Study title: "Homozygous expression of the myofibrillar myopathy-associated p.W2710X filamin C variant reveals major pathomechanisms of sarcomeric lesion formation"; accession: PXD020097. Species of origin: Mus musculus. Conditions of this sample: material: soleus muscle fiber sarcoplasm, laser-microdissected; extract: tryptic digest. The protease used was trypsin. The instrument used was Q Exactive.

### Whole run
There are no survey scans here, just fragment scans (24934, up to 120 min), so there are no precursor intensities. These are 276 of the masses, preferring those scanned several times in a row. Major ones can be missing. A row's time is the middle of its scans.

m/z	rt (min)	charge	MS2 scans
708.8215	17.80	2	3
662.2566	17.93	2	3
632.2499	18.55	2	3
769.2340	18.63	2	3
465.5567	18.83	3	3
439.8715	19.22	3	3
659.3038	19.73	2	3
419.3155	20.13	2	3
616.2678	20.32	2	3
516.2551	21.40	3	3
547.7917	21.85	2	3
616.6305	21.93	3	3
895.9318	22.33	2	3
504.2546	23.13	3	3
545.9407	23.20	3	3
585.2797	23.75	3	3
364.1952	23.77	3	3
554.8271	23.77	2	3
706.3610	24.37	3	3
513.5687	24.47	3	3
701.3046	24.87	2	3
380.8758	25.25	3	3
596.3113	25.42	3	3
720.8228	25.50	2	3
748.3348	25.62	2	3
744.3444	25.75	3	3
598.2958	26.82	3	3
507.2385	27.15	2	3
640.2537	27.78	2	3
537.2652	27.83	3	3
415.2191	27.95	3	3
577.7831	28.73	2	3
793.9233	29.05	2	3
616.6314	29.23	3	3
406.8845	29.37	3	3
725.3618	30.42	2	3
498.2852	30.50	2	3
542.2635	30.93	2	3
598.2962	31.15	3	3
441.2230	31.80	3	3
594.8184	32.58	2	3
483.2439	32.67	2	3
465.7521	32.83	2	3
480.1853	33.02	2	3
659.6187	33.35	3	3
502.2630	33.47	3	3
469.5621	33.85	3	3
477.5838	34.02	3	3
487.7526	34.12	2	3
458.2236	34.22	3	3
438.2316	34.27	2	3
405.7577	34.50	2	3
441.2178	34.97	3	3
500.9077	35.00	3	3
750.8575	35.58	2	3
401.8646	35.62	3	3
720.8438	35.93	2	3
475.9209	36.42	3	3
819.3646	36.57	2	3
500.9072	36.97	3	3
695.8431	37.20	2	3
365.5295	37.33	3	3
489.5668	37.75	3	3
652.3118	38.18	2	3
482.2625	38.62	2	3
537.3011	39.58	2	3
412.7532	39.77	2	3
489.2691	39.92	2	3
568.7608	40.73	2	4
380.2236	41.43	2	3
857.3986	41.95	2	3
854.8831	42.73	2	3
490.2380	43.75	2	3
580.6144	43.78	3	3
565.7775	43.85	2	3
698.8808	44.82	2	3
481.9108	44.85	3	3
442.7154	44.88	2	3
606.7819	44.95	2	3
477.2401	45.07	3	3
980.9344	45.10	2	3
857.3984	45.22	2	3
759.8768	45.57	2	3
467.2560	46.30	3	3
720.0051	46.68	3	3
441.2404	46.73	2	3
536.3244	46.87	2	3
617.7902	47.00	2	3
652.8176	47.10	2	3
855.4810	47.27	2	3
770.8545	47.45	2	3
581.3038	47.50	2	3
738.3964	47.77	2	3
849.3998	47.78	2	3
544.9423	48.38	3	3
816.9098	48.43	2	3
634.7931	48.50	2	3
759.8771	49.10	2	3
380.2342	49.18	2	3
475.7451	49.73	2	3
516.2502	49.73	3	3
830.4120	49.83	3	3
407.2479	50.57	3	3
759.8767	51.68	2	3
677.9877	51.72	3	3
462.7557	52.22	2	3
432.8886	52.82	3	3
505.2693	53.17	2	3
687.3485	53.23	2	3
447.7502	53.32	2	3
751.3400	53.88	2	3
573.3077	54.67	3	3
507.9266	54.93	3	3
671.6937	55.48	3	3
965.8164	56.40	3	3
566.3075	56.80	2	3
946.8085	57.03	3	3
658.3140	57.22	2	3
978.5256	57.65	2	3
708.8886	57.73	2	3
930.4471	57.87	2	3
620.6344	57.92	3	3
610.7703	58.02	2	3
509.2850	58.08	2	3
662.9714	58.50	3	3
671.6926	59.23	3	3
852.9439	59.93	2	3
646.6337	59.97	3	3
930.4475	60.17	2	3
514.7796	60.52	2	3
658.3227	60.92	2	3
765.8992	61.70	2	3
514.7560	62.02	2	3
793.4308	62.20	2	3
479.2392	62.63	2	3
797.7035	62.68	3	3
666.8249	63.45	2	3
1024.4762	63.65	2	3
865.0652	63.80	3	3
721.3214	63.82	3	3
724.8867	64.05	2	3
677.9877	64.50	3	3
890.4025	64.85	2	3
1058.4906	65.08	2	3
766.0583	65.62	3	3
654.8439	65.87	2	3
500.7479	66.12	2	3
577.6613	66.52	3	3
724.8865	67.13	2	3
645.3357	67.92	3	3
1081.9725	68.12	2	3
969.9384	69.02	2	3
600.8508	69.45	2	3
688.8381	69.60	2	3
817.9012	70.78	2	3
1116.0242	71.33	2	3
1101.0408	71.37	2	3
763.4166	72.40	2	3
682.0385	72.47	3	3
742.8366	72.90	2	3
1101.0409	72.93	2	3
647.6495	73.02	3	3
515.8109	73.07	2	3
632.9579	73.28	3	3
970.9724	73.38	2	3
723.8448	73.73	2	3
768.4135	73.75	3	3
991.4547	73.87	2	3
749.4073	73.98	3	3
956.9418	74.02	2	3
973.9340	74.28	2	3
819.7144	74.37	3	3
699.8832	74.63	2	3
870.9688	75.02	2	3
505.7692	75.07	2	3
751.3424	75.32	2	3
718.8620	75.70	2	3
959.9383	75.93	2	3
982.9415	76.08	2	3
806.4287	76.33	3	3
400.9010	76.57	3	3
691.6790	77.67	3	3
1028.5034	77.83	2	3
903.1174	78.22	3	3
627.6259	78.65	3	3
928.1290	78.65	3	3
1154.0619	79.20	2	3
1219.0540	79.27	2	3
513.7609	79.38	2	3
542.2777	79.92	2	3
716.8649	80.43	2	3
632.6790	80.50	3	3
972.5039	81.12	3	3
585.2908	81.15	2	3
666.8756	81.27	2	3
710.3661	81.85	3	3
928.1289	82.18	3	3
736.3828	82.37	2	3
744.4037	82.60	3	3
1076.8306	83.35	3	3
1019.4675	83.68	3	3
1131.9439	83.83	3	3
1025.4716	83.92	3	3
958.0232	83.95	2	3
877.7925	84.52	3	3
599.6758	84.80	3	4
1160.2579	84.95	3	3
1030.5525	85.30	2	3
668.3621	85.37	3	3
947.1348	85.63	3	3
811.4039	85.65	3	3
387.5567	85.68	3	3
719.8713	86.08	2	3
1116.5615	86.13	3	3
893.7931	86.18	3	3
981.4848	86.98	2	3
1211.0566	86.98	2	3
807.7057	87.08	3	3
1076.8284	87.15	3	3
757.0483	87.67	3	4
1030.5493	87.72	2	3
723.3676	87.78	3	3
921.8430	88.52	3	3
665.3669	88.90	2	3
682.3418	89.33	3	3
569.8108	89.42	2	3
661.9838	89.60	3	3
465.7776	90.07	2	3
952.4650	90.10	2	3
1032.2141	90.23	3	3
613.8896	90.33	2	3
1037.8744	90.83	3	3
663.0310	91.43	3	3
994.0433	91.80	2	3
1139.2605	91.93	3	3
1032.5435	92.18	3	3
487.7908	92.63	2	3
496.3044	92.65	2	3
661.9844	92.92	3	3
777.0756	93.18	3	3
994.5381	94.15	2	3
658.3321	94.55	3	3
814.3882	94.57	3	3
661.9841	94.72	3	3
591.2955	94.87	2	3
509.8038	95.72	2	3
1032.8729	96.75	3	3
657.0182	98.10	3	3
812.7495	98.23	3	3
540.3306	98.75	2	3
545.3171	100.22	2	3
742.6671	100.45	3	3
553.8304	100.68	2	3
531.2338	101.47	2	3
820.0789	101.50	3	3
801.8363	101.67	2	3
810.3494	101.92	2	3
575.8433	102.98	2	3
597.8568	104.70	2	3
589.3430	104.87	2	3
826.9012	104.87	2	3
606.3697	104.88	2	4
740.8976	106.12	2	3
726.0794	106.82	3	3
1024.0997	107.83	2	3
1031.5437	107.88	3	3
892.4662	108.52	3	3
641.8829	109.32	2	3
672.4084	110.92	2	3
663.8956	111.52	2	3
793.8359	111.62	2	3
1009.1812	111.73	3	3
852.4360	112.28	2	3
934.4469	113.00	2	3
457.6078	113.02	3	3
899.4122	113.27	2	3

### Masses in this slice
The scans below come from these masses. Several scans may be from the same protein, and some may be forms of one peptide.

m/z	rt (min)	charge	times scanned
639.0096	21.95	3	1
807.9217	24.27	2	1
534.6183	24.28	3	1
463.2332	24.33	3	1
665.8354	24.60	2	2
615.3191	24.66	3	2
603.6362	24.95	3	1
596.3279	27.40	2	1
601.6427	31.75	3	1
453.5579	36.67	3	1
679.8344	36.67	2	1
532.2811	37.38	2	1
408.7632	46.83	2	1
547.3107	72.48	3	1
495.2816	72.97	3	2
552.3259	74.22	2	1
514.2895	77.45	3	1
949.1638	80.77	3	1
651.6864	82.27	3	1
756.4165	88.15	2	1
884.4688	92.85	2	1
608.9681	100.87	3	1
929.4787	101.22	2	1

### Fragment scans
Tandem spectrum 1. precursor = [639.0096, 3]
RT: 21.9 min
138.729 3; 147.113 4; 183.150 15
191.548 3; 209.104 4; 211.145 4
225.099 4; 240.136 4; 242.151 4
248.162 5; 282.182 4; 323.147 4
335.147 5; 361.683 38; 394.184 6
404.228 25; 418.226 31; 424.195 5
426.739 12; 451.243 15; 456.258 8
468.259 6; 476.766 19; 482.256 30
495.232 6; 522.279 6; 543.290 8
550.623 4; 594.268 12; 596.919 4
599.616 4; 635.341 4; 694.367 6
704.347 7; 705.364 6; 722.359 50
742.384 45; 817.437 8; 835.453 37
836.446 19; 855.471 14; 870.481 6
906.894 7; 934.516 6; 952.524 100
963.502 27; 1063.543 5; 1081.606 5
Peak assignments: y1+ +K (147.113) | y2+ +T (248.162) | y4+ +HA (456.258) | y5+ +S (543.290) | y7+ +AQ (742.384) | y8+ +L (855.471) | y9+ +P (952.524) | y9++ (476.766) | b4+ (451.243) | b5+ +A (522.279) | b7+ +AE (722.359) | b7++ (361.683) | b8++ +I (418.226) | b9+ +Q (963.502) | b9++ (482.256) | y9-H2O+ (934.516) | b7-H2O+ (704.347) | b8-H2O+ (817.437) | a7+ (694.367) | int. PL-CO (183.150) | int. HA (209.104) | int. PL (211.145) | int. SH (225.099) | int. IQ (242.151) | int. PLA (282.182) | int. GQH (323.147) | int. GQHA (394.184) | int. AQSH (424.195)
Proposed sequence: KGQHAAEIQPLAQSHATK
Certainty: 0.99
Alternatives: none found

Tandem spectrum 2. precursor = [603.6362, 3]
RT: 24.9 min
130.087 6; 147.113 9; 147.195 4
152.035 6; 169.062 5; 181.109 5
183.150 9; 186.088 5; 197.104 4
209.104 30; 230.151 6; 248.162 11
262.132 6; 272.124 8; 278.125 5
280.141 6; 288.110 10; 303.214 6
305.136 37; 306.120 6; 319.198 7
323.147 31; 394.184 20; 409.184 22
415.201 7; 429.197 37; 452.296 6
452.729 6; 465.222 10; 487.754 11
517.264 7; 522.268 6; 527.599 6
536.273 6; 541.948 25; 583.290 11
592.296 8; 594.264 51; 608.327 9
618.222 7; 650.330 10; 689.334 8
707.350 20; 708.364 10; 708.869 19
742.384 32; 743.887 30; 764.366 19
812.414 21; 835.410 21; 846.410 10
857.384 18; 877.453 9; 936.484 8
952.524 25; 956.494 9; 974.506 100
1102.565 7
Peak assignments: nothing assigned
Proposed sequence: no confident match

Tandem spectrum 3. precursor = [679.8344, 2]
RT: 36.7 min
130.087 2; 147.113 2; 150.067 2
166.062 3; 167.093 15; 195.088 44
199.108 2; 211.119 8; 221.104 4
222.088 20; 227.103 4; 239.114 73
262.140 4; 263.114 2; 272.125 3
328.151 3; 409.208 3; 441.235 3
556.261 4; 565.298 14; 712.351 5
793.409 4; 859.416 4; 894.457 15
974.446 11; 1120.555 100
Peak assignments: y1+ +K (147.113) | y2+ +D (262.140) | y3+ +F (409.208) | y4+ +K(fo) (565.298) | y6+ +LD (793.409) | y7+ +T (894.457) | y9+ +PE (1120.555) | b2+ +TH (239.114) | y1-NH3+ (130.087) | b2-H2O+ (221.104) | a2+ (211.119) | int. PE-CO (199.108) | int. PE (227.103) | int. DK(fo) (272.125) | int. PET (328.151) | int. PETL (441.235) | int. PETLD (556.261) | int. PETLDK(fo) (712.351)
Proposed sequence: THPETLDK(fo)FDK
Certainty: 0.90
Alternatives: none found

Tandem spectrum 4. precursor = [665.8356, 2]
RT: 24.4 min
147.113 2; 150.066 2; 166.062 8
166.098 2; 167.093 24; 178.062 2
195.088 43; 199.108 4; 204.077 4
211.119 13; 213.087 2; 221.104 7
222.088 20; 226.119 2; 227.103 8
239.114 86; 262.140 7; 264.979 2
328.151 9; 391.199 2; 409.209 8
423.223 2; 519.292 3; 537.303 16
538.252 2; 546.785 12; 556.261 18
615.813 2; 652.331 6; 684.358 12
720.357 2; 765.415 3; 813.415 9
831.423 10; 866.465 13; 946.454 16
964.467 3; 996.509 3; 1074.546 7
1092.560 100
Compared with scan 3, this peptide measures about 28.00 Da lighter. Shared peaks include that scan's b2+, y1+, y2+ and y3+. Shifted by that mass: that scan's y4+ to 537.303, y6+ to 765.415, y7+ to 866.465, y9+ to 1092.560.
Peak assignments: y1+ +K (147.113) | y2+ +D (262.140) | y3+ +F (409.209) | y4+ +K (537.303) | y5+ +D (652.331) | y6+ +L (765.415) | y7+ +T (866.465) | y9+ +PE (1092.560) | y9++ (546.785) | b2+ +TH (239.114) | y3-H2O+ (391.199) | y4-H2O+ (519.292) | y9-H2O+ (1074.546) | b2-H2O+ (221.104) | a2+ (211.119) | int. PE-CO (199.108) | int. PE (227.103) | int. PET (328.151) | int. PETLD (556.261) | int. PETLDK (684.358)
Proposed sequence: THPETLDKFDK
Certainty: 0.99
Alternatives: none found

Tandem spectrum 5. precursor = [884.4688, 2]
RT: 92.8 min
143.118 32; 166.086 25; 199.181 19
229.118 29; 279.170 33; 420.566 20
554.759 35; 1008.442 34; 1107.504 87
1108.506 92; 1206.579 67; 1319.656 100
Peak assignments: y1+ +F (166.086) | y2+ +L (279.170) | b2+ +VE (229.118) | b11+ (1107.504) | b12+ +V (1206.579) | b13+ +L (1319.656) | b11+ iso1 (1108.506)
Proposed sequence: VEADLAGHGQEVLIGLF
Certainty: 0.90
Alternatives: none found

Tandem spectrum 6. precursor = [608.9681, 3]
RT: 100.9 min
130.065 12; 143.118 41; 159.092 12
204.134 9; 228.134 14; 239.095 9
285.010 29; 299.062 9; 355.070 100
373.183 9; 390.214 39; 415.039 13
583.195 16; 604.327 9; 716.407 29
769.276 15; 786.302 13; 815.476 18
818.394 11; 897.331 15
Peak assignments: y2+ +GK (204.134) | y3+ +W (390.214) | y6+ +LNV (716.407) | y7+ +V (815.476) | b6+ (583.195) | b7+ +W (769.276) | b8+ +Q (897.331) | y3-NH3+ (373.183) | a2+ (143.118) | int. LN (228.134) | immonium W (159.092)
Proposed sequence: GLSDGEWQLVLNVWGK with an aluminium ion in place of three protons (+23.958 Da) (unlocalised)
Certainty: 0.40
Alternatives: none found

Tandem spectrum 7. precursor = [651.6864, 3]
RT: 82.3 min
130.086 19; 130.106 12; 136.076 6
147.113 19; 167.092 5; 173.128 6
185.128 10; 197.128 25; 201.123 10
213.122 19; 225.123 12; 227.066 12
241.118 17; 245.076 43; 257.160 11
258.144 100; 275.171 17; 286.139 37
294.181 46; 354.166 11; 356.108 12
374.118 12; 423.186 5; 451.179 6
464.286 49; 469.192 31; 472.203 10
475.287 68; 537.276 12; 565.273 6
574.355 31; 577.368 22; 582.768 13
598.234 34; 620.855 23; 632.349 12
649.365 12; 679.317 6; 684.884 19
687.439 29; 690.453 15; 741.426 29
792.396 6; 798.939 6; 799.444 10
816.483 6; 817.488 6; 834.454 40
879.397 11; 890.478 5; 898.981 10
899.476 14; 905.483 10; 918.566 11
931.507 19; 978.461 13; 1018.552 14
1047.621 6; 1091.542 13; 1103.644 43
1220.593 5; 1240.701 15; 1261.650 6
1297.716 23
Peak assignments: y1+ +K (147.113) | y2+ +F (294.181) | y4+ +GL (464.286) | y5+ +I (577.368) | y6+ +L (690.453) | y8+ +EV (918.566) | y10+ +GQ (1103.644) | y11+ +H (1240.701) | y11++ (620.855) | y12+ +G (1297.716) | y12++ (649.365) | y13++ +A (684.884) | y14++ +L (741.426) | y15++ +D (798.939) | y16++ +A (834.454) | y17++ +E (898.981) | b2+ +(cam)-VE (286.139) | b4+ +AD (472.203) | b11++ (582.768) | y1-NH3+ (130.086) | a2+ (258.144) | int. LA (185.128) | y15++ iso1 (799.444) | y17++ iso1 (899.476)
Proposed sequence: (cam)-VEADLAGHGQEVLIGLFK
Certainty: 0.50
Alternatives: VE(cam)ADLAGHGQEVLIGLFK (0.15)
The fragments leave the site open.

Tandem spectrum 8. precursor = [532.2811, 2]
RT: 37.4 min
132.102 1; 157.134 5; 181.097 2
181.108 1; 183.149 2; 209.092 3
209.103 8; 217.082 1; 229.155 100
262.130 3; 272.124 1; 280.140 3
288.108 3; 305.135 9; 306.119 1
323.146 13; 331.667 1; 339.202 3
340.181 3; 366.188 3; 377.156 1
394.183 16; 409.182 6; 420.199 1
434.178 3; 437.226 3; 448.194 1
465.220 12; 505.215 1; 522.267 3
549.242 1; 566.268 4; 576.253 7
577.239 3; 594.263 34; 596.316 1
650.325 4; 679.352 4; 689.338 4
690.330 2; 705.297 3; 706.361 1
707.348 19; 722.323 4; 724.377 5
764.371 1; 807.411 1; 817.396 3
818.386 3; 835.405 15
Peak assignments: y1+ +L (132.102) | y2+ +P (229.155) | b3+ +GQH (323.146) | b4+ +A (394.183) | b5+ +A (465.220) | b6+ +E (594.263) | b7+ +I (707.348) | b8+ +Q (835.405) | y3-H2O+ (339.202) | b3-H2O+ (305.135) | b3-NH3+ (306.119) | b4-NH3+ (377.156) | b5-NH3+ (448.194) | b6-H2O+ (576.253) | b6-NH3+ (577.239) | b7-H2O+ (689.338) | b8-H2O+ (817.396) | b8-NH3+ (818.386) | a4+ (366.188) | a5+ (437.226) | a6+ (566.268) | a7+ (679.352) | a8+ (807.411) | int. HA-CO (181.108) | int. HA (209.103) | int. AAE (272.124) | int. HAA (280.140) | int. HAAE (409.182)
Proposed sequence: GQHAAEIQPL
Certainty: 0.95
Alternatives: none found

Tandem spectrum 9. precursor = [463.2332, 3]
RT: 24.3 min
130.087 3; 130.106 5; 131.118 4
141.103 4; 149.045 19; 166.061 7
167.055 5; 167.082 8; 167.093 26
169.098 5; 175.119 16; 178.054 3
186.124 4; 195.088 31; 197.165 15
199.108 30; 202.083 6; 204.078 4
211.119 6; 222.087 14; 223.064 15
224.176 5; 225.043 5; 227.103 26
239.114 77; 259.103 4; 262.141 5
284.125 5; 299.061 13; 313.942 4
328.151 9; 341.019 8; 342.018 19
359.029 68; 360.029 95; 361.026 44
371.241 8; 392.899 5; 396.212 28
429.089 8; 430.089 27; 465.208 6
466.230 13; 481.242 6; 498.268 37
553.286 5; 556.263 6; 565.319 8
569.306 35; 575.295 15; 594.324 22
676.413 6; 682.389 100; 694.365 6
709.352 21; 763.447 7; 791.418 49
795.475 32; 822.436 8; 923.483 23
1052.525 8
Peak assignments: y3+ +FD(cam)K (466.230) | y4+ +K (594.324) | y5+ +D (709.352) | y6+ +L (822.436) | y7+ +T (923.483) | y8+ +E (1052.525) | y9++ +P (575.295) | b2+ +TH (239.114) | b4+ +PE (465.208) | y1-NH3+ (130.087) | a2+ (211.119)
Proposed sequence: THPETLDKFD(cam)K
Certainty: 0.45
Alternatives: THPETLDK(cam)FDK (0.15); THPETLDKFDK(cam) (0.05)
The fragments leave the site open.

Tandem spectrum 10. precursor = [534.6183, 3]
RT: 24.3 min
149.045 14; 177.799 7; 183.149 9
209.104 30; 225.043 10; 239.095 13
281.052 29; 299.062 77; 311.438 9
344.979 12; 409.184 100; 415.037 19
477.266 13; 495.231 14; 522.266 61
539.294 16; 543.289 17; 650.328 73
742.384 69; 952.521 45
Against scan 1, the neutral mass is about 313.17 Da lighter. Shared peaks include that scan's y5+, y7+ and y9+. Moved by the same mass: scan 1's b5+ to 209.104 (b2+ here), b7+ to 409.184 (b4+ here), b9+ to 650.328 (b6+ here).
Peak assignments: y5+ (543.289) | y7+ +AQ (742.384) | y9+ +PL (952.521) | b2+ +HA (209.104) | b4+ +AE (409.184) | b5+ +I (522.266) | b6+ +Q (650.328)
Proposed sequence: HAAEIQPLAQSHATK
Certainty: 0.90
Alternatives: none found

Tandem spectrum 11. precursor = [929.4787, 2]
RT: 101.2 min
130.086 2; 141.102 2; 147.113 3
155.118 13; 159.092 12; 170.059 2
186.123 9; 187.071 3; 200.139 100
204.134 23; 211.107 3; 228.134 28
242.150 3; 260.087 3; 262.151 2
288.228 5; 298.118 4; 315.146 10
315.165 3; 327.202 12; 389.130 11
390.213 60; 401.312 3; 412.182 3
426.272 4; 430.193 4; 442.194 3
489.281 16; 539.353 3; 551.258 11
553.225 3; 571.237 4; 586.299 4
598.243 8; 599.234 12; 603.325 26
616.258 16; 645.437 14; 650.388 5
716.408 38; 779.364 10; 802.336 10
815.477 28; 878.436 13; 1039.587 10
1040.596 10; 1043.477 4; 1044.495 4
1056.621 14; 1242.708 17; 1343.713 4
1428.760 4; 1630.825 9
Peak assignments: y1+ +K (147.113) | y2+ +G (204.134) | y3+ +W (390.213) | y4+ +V (489.281) | y5+ +N (603.325) | y6+ +L (716.408) | y7+ +V (815.477) | y9+ +QL (1056.621) | y10+ +W (1242.708) | y12+ +GE (1428.760) | y14+ +SD (1630.825) | b2+ +(cam)-GL (228.134) | b3+ +S (315.165) | b4+ +D (430.193) | b6+ +GE (616.258) | b7+ +W (802.336) | b9+ +QL (1043.477) | y1-NH3+ (130.086) | y2-H2O+ (186.123) | y5-NH3+ (586.299) | y9-NH3+ (1039.587) | b4-H2O+ (412.182) | b6-H2O+ (598.243) | a2+ (200.139) | int. GE (187.071) | int. QL (242.150) | int. SDG (260.087) | int. WQ (315.146) | int. VLN (327.202) | int. SDGE (389.130) | int. VLNV (426.272) | immonium W (159.092) | y9-NH3+ iso1 (1040.596)
Proposed sequence: (cam)-GLSDGEWQLVLNVWGK
Certainty: 0.65
Alternatives: none found

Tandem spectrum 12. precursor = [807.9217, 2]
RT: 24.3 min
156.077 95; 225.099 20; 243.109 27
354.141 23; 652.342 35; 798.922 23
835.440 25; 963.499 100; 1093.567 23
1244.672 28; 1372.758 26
Relative to scan 1, the neutral mass is about 300.18 Da lighter. The peaks in common include scan 1's b9+. Moved by the same mass: scan 1's y4+ to 156.077 (y1+ here), y5+ to 243.109 (y2+ here), y9+ to 652.342 (y6+ here).
Peak assignments: y1+ +H (156.077) | y2+ +S (243.109) | y6+ (652.342) | y10+ (1093.567) | b8+ (835.440) | b9+ +Q (963.499) | b12+ +PLA (1244.672) | y2-H2O+ (225.099) | y3-NH3+ (354.141) | precursor-H2O++ (798.922)
Proposed sequence: KGQHAAEIQPLAQSH
Certainty: 0.90
Alternatives: none found

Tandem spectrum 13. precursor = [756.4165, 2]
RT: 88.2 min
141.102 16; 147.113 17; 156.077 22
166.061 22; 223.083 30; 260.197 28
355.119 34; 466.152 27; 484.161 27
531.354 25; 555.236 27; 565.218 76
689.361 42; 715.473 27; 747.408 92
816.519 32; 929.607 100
Peak assignments: y1+ +K (147.113) | y2+ +L (260.197) | y5+ +GTI (531.354) | y7+ +AL (715.473) | y8+ +T (816.519) | y9+ +L (929.607) | b1+ +(fo)-H (166.061) | b2+ +G (223.083) | b4+ +C(cam)T (484.161) | b4-H2O+ (466.152) | b5-H2O+ (565.218) | a3+ (355.119) | precursor-H2O++ (747.408)
Proposed sequence: (fo)-HGC(cam)TVLTALGTILK
Certainty: 0.90
Alternatives: none found

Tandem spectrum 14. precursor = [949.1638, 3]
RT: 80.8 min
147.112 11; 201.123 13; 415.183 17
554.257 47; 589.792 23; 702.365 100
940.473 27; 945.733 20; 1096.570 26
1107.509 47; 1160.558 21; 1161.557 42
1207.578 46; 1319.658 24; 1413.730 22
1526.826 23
Peak assignments: y1+ +K (147.112) | y6+ (702.365) | y8+ +TH (940.473) | y9+ +K(fo) (1096.570) | y12+ +GLF (1413.730) | y13+ +I (1526.826) | b4+ (415.183) | b11+ (1107.509) | b11++ (554.257) | b13+ +VL (1319.658) | a2+ (201.123)
Proposed sequence: VEADLAGHGQEVLIGLFK(fo)THPETLDK
Certainty: 0.40
Alternatives: none found

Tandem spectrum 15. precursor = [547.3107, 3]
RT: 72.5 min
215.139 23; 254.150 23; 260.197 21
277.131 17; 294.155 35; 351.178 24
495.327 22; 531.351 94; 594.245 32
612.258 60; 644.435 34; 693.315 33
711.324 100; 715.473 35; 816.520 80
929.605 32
Against scan 13, this peptide measures about 128.09 Da heavier. Recurring here: scan 13's y2+, y5+, y7+, y8+ and y9+. Moved by the same mass: that scan's b1+ to 294.155 (b2+ here), b2+ to 351.178 (b3+ here), b4+ to 612.258 (b5+ here).
Peak assignments: y2+ +LK (260.197) | y5+ +GTI (531.351) | y6+ +L (644.435) | y7+ +A (715.473) | y8+ +T (816.520) | y9+ +L (929.605) | b2+ +K(fo)H (294.155) | b3+ +G (351.178) | b5+ +C(cam)T (612.258) | b6+ +V (711.324) | b2-NH3+ (277.131) | b5-H2O+ (594.245) | b6-H2O+ (693.315) | int. LT (215.139)
Proposed sequence: K(fo)HGC(cam)TVLTALGTILK
Certainty: 0.70
Alternatives: (fo)-KHGC(cam)TVLTALGTILK (0.15)
The fragments leave the site open.

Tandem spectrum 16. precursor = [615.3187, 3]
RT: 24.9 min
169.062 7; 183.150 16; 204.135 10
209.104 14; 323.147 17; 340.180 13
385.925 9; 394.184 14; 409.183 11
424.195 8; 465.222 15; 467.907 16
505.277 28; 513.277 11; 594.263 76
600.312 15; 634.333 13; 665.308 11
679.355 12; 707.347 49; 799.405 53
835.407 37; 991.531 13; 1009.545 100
Against scan 8, this peptide measures about 780.39 Da heavier. The peaks in common include that scan's b3+, b4+, b5+, b6+, b7+ and b8+. Shifted by that mass: that scan's y2+ to 1009.545 (y9+ here).
Peak assignments: y4+ (513.277) | y5+ +S (600.312) | y7+ +AQ (799.405) | y9+ +PL (1009.545) | y9++ (505.277) | b3+ +GQH (323.147) | b4+ +A (394.184) | b5+ +A (465.222) | b6+ +E (594.263) | b7+ +I (707.347) | b8+ +Q (835.407) | y9-H2O+ (991.531) | b2-NH3+ (169.062) | a7+ (679.355) | int. HA (209.104) | int. HAAE (409.183)
Proposed sequence: GQHAAEIQPLAQSH(cam)ATK
Certainty: 0.65
Alternatives: none found

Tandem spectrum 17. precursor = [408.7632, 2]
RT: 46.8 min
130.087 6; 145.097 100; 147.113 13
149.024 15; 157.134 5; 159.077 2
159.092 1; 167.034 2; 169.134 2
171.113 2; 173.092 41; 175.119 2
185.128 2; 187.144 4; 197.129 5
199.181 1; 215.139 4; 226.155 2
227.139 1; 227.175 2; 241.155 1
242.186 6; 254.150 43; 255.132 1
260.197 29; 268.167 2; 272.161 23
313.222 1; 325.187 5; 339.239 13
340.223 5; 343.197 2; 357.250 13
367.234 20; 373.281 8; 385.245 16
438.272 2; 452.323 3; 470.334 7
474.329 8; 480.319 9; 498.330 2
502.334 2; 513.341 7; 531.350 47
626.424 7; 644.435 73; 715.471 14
Against scan 13, the neutral mass is about 695.31 Da lighter. The peaks in common include that scan's y1+, y2+, y5+ and y7+.
Peak assignments: y1+ +K (147.113) | y2+ +L (260.197) | y3+ +I (373.281) | y4+ +T (474.329) | y5+ +G (531.350) | y6+ +L (644.435) | y7+ +A (715.471) | b2+ +TA (173.092) | b4+ +LG (343.197) | y1-NH3+ (130.087) | y2-H2O+ (242.186) | y5-H2O+ (513.341) | y6-H2O+ (626.424) | b3-H2O+ (268.167) | b4-H2O+ (325.187) | a2+ (145.097) | int. AL-CO (157.134) | int. GT (159.077) | int. LG (171.113) | int. AL (185.128) | int. TI-CO (187.144) | int. TI-H2O (197.129) | int. IL-CO (199.181) | int. TI (215.139) | int. IL (227.175) | int. LGT-H2O (254.150) | int. LGT (272.161) | int. LGTI (385.245)
Proposed sequence: TALGTILK
Certainty: 0.99
Alternatives: none found

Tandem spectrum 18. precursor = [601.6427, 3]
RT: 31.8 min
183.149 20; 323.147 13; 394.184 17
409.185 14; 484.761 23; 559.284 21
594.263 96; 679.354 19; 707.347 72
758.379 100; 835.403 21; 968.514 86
Peak assignments: y5+ (559.284) | y7+ +AQ (758.379) | y9+ +PL (968.514) | y9++ (484.761) | b3+ +GQH (323.147) | b4+ +A (394.184) | b6+ +AE (594.263) | b7+ +I (707.347) | b8+ +Q (835.403) | a7+ (679.354) | int. HAAE (409.185)
Proposed sequence: GQHAAEIQPLAQSH(ox)ATK
Certainty: 0.35
Alternatives: none found

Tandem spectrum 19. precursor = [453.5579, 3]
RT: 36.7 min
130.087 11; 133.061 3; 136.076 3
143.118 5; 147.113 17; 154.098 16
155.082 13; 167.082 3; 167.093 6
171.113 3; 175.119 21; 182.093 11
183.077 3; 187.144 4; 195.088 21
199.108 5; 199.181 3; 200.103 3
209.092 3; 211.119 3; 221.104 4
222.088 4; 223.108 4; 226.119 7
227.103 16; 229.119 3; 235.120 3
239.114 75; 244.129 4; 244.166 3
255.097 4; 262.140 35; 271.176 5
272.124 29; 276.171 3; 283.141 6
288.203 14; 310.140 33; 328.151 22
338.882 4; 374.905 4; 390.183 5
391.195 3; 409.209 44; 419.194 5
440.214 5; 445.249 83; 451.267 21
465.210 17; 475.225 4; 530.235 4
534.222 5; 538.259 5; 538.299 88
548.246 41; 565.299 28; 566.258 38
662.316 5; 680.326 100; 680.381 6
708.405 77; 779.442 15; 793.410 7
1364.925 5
Same neutral mass as scan 3, in a different charge state and at about the same time. Shared peaks include scan 3's b2+, y1+, y2+, y3+, y4+ and y6+.
Peak assignments: y1+ +K (147.113) | y2+ +D (262.140) | y3+ +F (409.209) | y4+ +K(fo) (565.299) | y5+ +D (680.326) | y6+ +L (793.410) | b2+ +TH (239.114) | b4+ +PE (465.210) | b5+ +T (566.258) | y1-NH3+ (130.087) | y2-H2O+ (244.129) | y3-H2O+ (391.195) | y5-H2O+ (662.316) | b2-H2O+ (221.104) | b5-H2O+ (548.246) | a2+ (211.119) | a5+ (538.259) | int. PE-CO (199.108) | int. PE-H2O (209.092) | int. PE (227.103) | int. LD (229.119) | int. HP (235.120) | int. DK(fo) (272.124) | int. PET-H2O (310.140) | int. PET (328.151) | int. DK(fo)F (419.194) | int. DK(fo)FD (534.222)
Proposed sequence: THPETLDK(fo)FDK
Certainty: 0.90
Alternatives: none found

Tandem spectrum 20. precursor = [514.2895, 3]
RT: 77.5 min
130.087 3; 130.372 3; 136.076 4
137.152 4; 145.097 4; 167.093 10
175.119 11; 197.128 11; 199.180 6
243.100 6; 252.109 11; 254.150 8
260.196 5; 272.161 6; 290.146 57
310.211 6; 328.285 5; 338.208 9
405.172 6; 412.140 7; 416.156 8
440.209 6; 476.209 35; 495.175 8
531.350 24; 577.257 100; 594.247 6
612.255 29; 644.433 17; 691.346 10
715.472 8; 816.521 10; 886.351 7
Compared with scan 13, this peptide measures about 29.03 Da heavier. Recurring here: scan 13's y2+, y5+, y7+ and y8+. Shifted by that mass: that scan's b2+ to 252.109.
Peak assignments: y2+ +LK (260.196) | y5+ +GTI (531.350) | y6+ +L (644.433) | y7+ +A (715.472) | y8+ +T (816.521) | b2+ +(cam)-HG (252.109) | b3+ +C(cam) (412.140) | b5+ +TV (612.255) | y1-NH3+ (130.087) | b4-H2O+ (495.175) | b5-H2O+ (594.247) | b8-H2O++ (440.209) | a1+ (167.093) | int. LGT-H2O (254.150) | int. LGT (272.161)
Proposed sequence: (cam)-HGC(cam)TVLTALGTILK
Certainty: 0.60
Alternatives: H(cam)GC(cam)TVLTALGTILK (0.15)
The fragments leave the site open.

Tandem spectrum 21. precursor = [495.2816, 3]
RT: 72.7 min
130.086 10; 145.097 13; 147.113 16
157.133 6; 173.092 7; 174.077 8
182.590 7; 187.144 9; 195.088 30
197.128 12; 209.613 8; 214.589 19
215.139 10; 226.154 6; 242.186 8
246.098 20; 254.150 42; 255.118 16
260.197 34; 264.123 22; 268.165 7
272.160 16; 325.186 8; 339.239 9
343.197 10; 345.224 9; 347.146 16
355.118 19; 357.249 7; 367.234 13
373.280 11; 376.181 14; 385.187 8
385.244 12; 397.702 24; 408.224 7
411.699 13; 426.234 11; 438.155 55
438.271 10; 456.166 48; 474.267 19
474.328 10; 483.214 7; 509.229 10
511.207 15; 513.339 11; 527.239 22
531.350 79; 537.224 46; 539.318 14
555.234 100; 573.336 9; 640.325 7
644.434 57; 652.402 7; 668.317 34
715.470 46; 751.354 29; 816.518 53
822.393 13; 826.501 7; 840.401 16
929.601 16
Compared with scan 13, the neutral mass is about 28.00 Da lighter. The peaks in common include scan 13's y1+, y2+, y5+, y7+, y8+ and y9+. Shifted by that mass: that scan's b2+ to 195.088, b4+ to 456.166.
Peak assignments: y1+ +K (147.113) | y2+ +L (260.197) | y3+ +I (373.280) | y3++ (187.144) | y4+ +T (474.328) | y5+ +G (531.350) | y6+ +L (644.434) | y7+ +A (715.470) | y8+ +T (816.518) | y9+ +L (929.601) | b2+ +HG (195.088) | b3+ +C(cam) (355.118) | b4+ +T (456.166) | b5+ +V (555.234) | b6+ +L (668.317) | b7++ +T (385.187) | b8+ +A (840.401) | y1-NH3+ (130.086) | y2-H2O+ (242.186) | y5-H2O+ (513.339) | b4-H2O+ (438.155) | b5-H2O+ (537.224) | b7-H2O+ (751.354) | b7-H2O++ (376.181) | b8-H2O+ (822.393) | b8-H2O++ (411.699) | a5+ (527.239) | a6+ (640.325) | int. TA-CO (145.097) | int. TA (173.092) | int. LT-H2O (197.128) | int. LT (215.139) | int. LGT-H2O (254.150) | int. LGT (272.160) | int. TALG (343.197) | int. VLTA (385.244)
Proposed sequence: HGC(cam)TVLTALGTILK
Certainty: 0.99
Alternatives: none found

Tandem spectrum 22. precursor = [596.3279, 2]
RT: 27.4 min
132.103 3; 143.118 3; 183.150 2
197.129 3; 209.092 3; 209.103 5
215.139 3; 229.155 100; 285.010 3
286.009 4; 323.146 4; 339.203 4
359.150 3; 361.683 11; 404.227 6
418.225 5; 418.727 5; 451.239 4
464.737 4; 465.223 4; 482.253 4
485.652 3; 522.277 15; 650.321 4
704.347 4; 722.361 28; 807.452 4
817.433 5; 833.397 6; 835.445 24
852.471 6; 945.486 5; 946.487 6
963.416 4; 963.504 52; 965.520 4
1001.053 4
Relative to scan 8, the neutral mass is about 128.09 Da heavier. Recurring here: scan 8's y1+ and y2+. Moved by the same mass: that scan's b3+ to 451.239 (b4+ here), b4+ to 522.277 (b5+ here), b6+ to 722.361 (b7+ here), b7+ to 835.445 (b8+ here), b8+ to 963.504 (b9+ here).
Peak assignments: y1+ +L (132.103) | y2+ +P (229.155) | b4+ (451.239) | b5+ +A (522.277) | b7+ +AE (722.361) | b7++ (361.683) | b8+ +I (835.445) | b8++ (418.225) | b9+ +Q (963.504) | b9++ (482.253) | y3-H2O+ (339.203) | b7-H2O+ (704.347) | b8-H2O+ (817.433) | b9-H2O+ (945.486) | b9-NH3+ (946.487) | a8+ (807.452) | int. HA (209.103) | int. GQH (323.146)
Proposed sequence: KGQHAAEIQPL
Certainty: 0.99
Alternatives: none found

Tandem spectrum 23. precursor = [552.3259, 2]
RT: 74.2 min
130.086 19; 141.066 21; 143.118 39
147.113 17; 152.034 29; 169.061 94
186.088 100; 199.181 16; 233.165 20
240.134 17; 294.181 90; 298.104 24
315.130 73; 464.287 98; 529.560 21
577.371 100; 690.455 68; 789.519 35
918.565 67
Peak assignments: y1+ +K (147.113) | y2+ +F (294.181) | y4+ +GL (464.287) | y5+ +I (577.371) | y6+ +L (690.455) | y7+ +V (789.519) | y8+ +E (918.565) | b2+ +GQ (186.088) | b3+ +E (315.130) | y1-NH3+ (130.086) | b2-NH3+ (169.061) | b3-NH3+ (298.104)
Proposed sequence: GQEVLIGLFK
Certainty: 0.99
Alternatives: none found

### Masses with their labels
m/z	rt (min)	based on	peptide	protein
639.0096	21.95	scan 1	KGQHAAEIQPLAQSHATK	Mb
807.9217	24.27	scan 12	KGQHAAEIQPLAQSH	Mb
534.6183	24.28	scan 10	HAAEIQPLAQSHATK	Mb
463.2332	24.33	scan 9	THPETLDKFD(cam)K (only a guess)	Mb, if the peptide is right
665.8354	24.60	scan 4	THPETLDKFDK	Mb
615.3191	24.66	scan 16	GQHAAEIQPLAQSH(cam)ATK (uncertain)	Mb, if the peptide is right
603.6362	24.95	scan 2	no label	-
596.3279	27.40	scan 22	KGQHAAEIQPL	Mb
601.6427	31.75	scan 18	GQHAAEIQPLAQSH(ox)ATK (only a guess)	Mb, if the peptide is right
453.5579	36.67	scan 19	THPETLDK(fo)FDK	Mb
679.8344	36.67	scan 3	THPETLDK(fo)FDK	Mb
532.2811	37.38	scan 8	GQHAAEIQPL	Mb
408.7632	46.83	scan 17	TALGTILK	Mb
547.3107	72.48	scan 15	K(fo)HGC(cam)TVLTALGTILK (site uncertain)	Mb
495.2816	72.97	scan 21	HGC(cam)TVLTALGTILK	Mb
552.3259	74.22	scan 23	GQEVLIGLFK	Mb
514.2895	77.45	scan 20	(cam)-HGC(cam)TVLTALGTILK (uncertain)	Mb, if the peptide is right
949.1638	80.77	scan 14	VEADLAGHGQEVLIGLFK(fo)THPETLDK (only a guess)	Mb, if the peptide is right
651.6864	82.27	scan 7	(cam)-VEADLAGHGQEVLIGLFK (uncertain)	Mb, if the peptide is right
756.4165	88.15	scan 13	(fo)-HGC(cam)TVLTALGTILK	Mb
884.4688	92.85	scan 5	VEADLAGHGQEVLIGLF	Mb
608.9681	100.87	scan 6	GLSDGEWQLVLNVWGK with an aluminium ion in place of three protons (+23.958 Da); the site is not settled (only a guess)	Mb, if the peptide is right
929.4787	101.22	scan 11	(cam)-GLSDGEWQLVLNVWGK (uncertain)	Mb, if the peptide is right

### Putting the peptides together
- Scans 1, 3, 4, 5, 8, 10, 12, 13, 15, 17, 19, 21, 22 and 23: 11 peptides of Myoglobin (Mb, P04247). These scans cover residues 18-46, 64-78 and 80-97 of its 154 residues. Scans 6, 7, 9, 11, 14, 16, 18 and 20 may belong here too.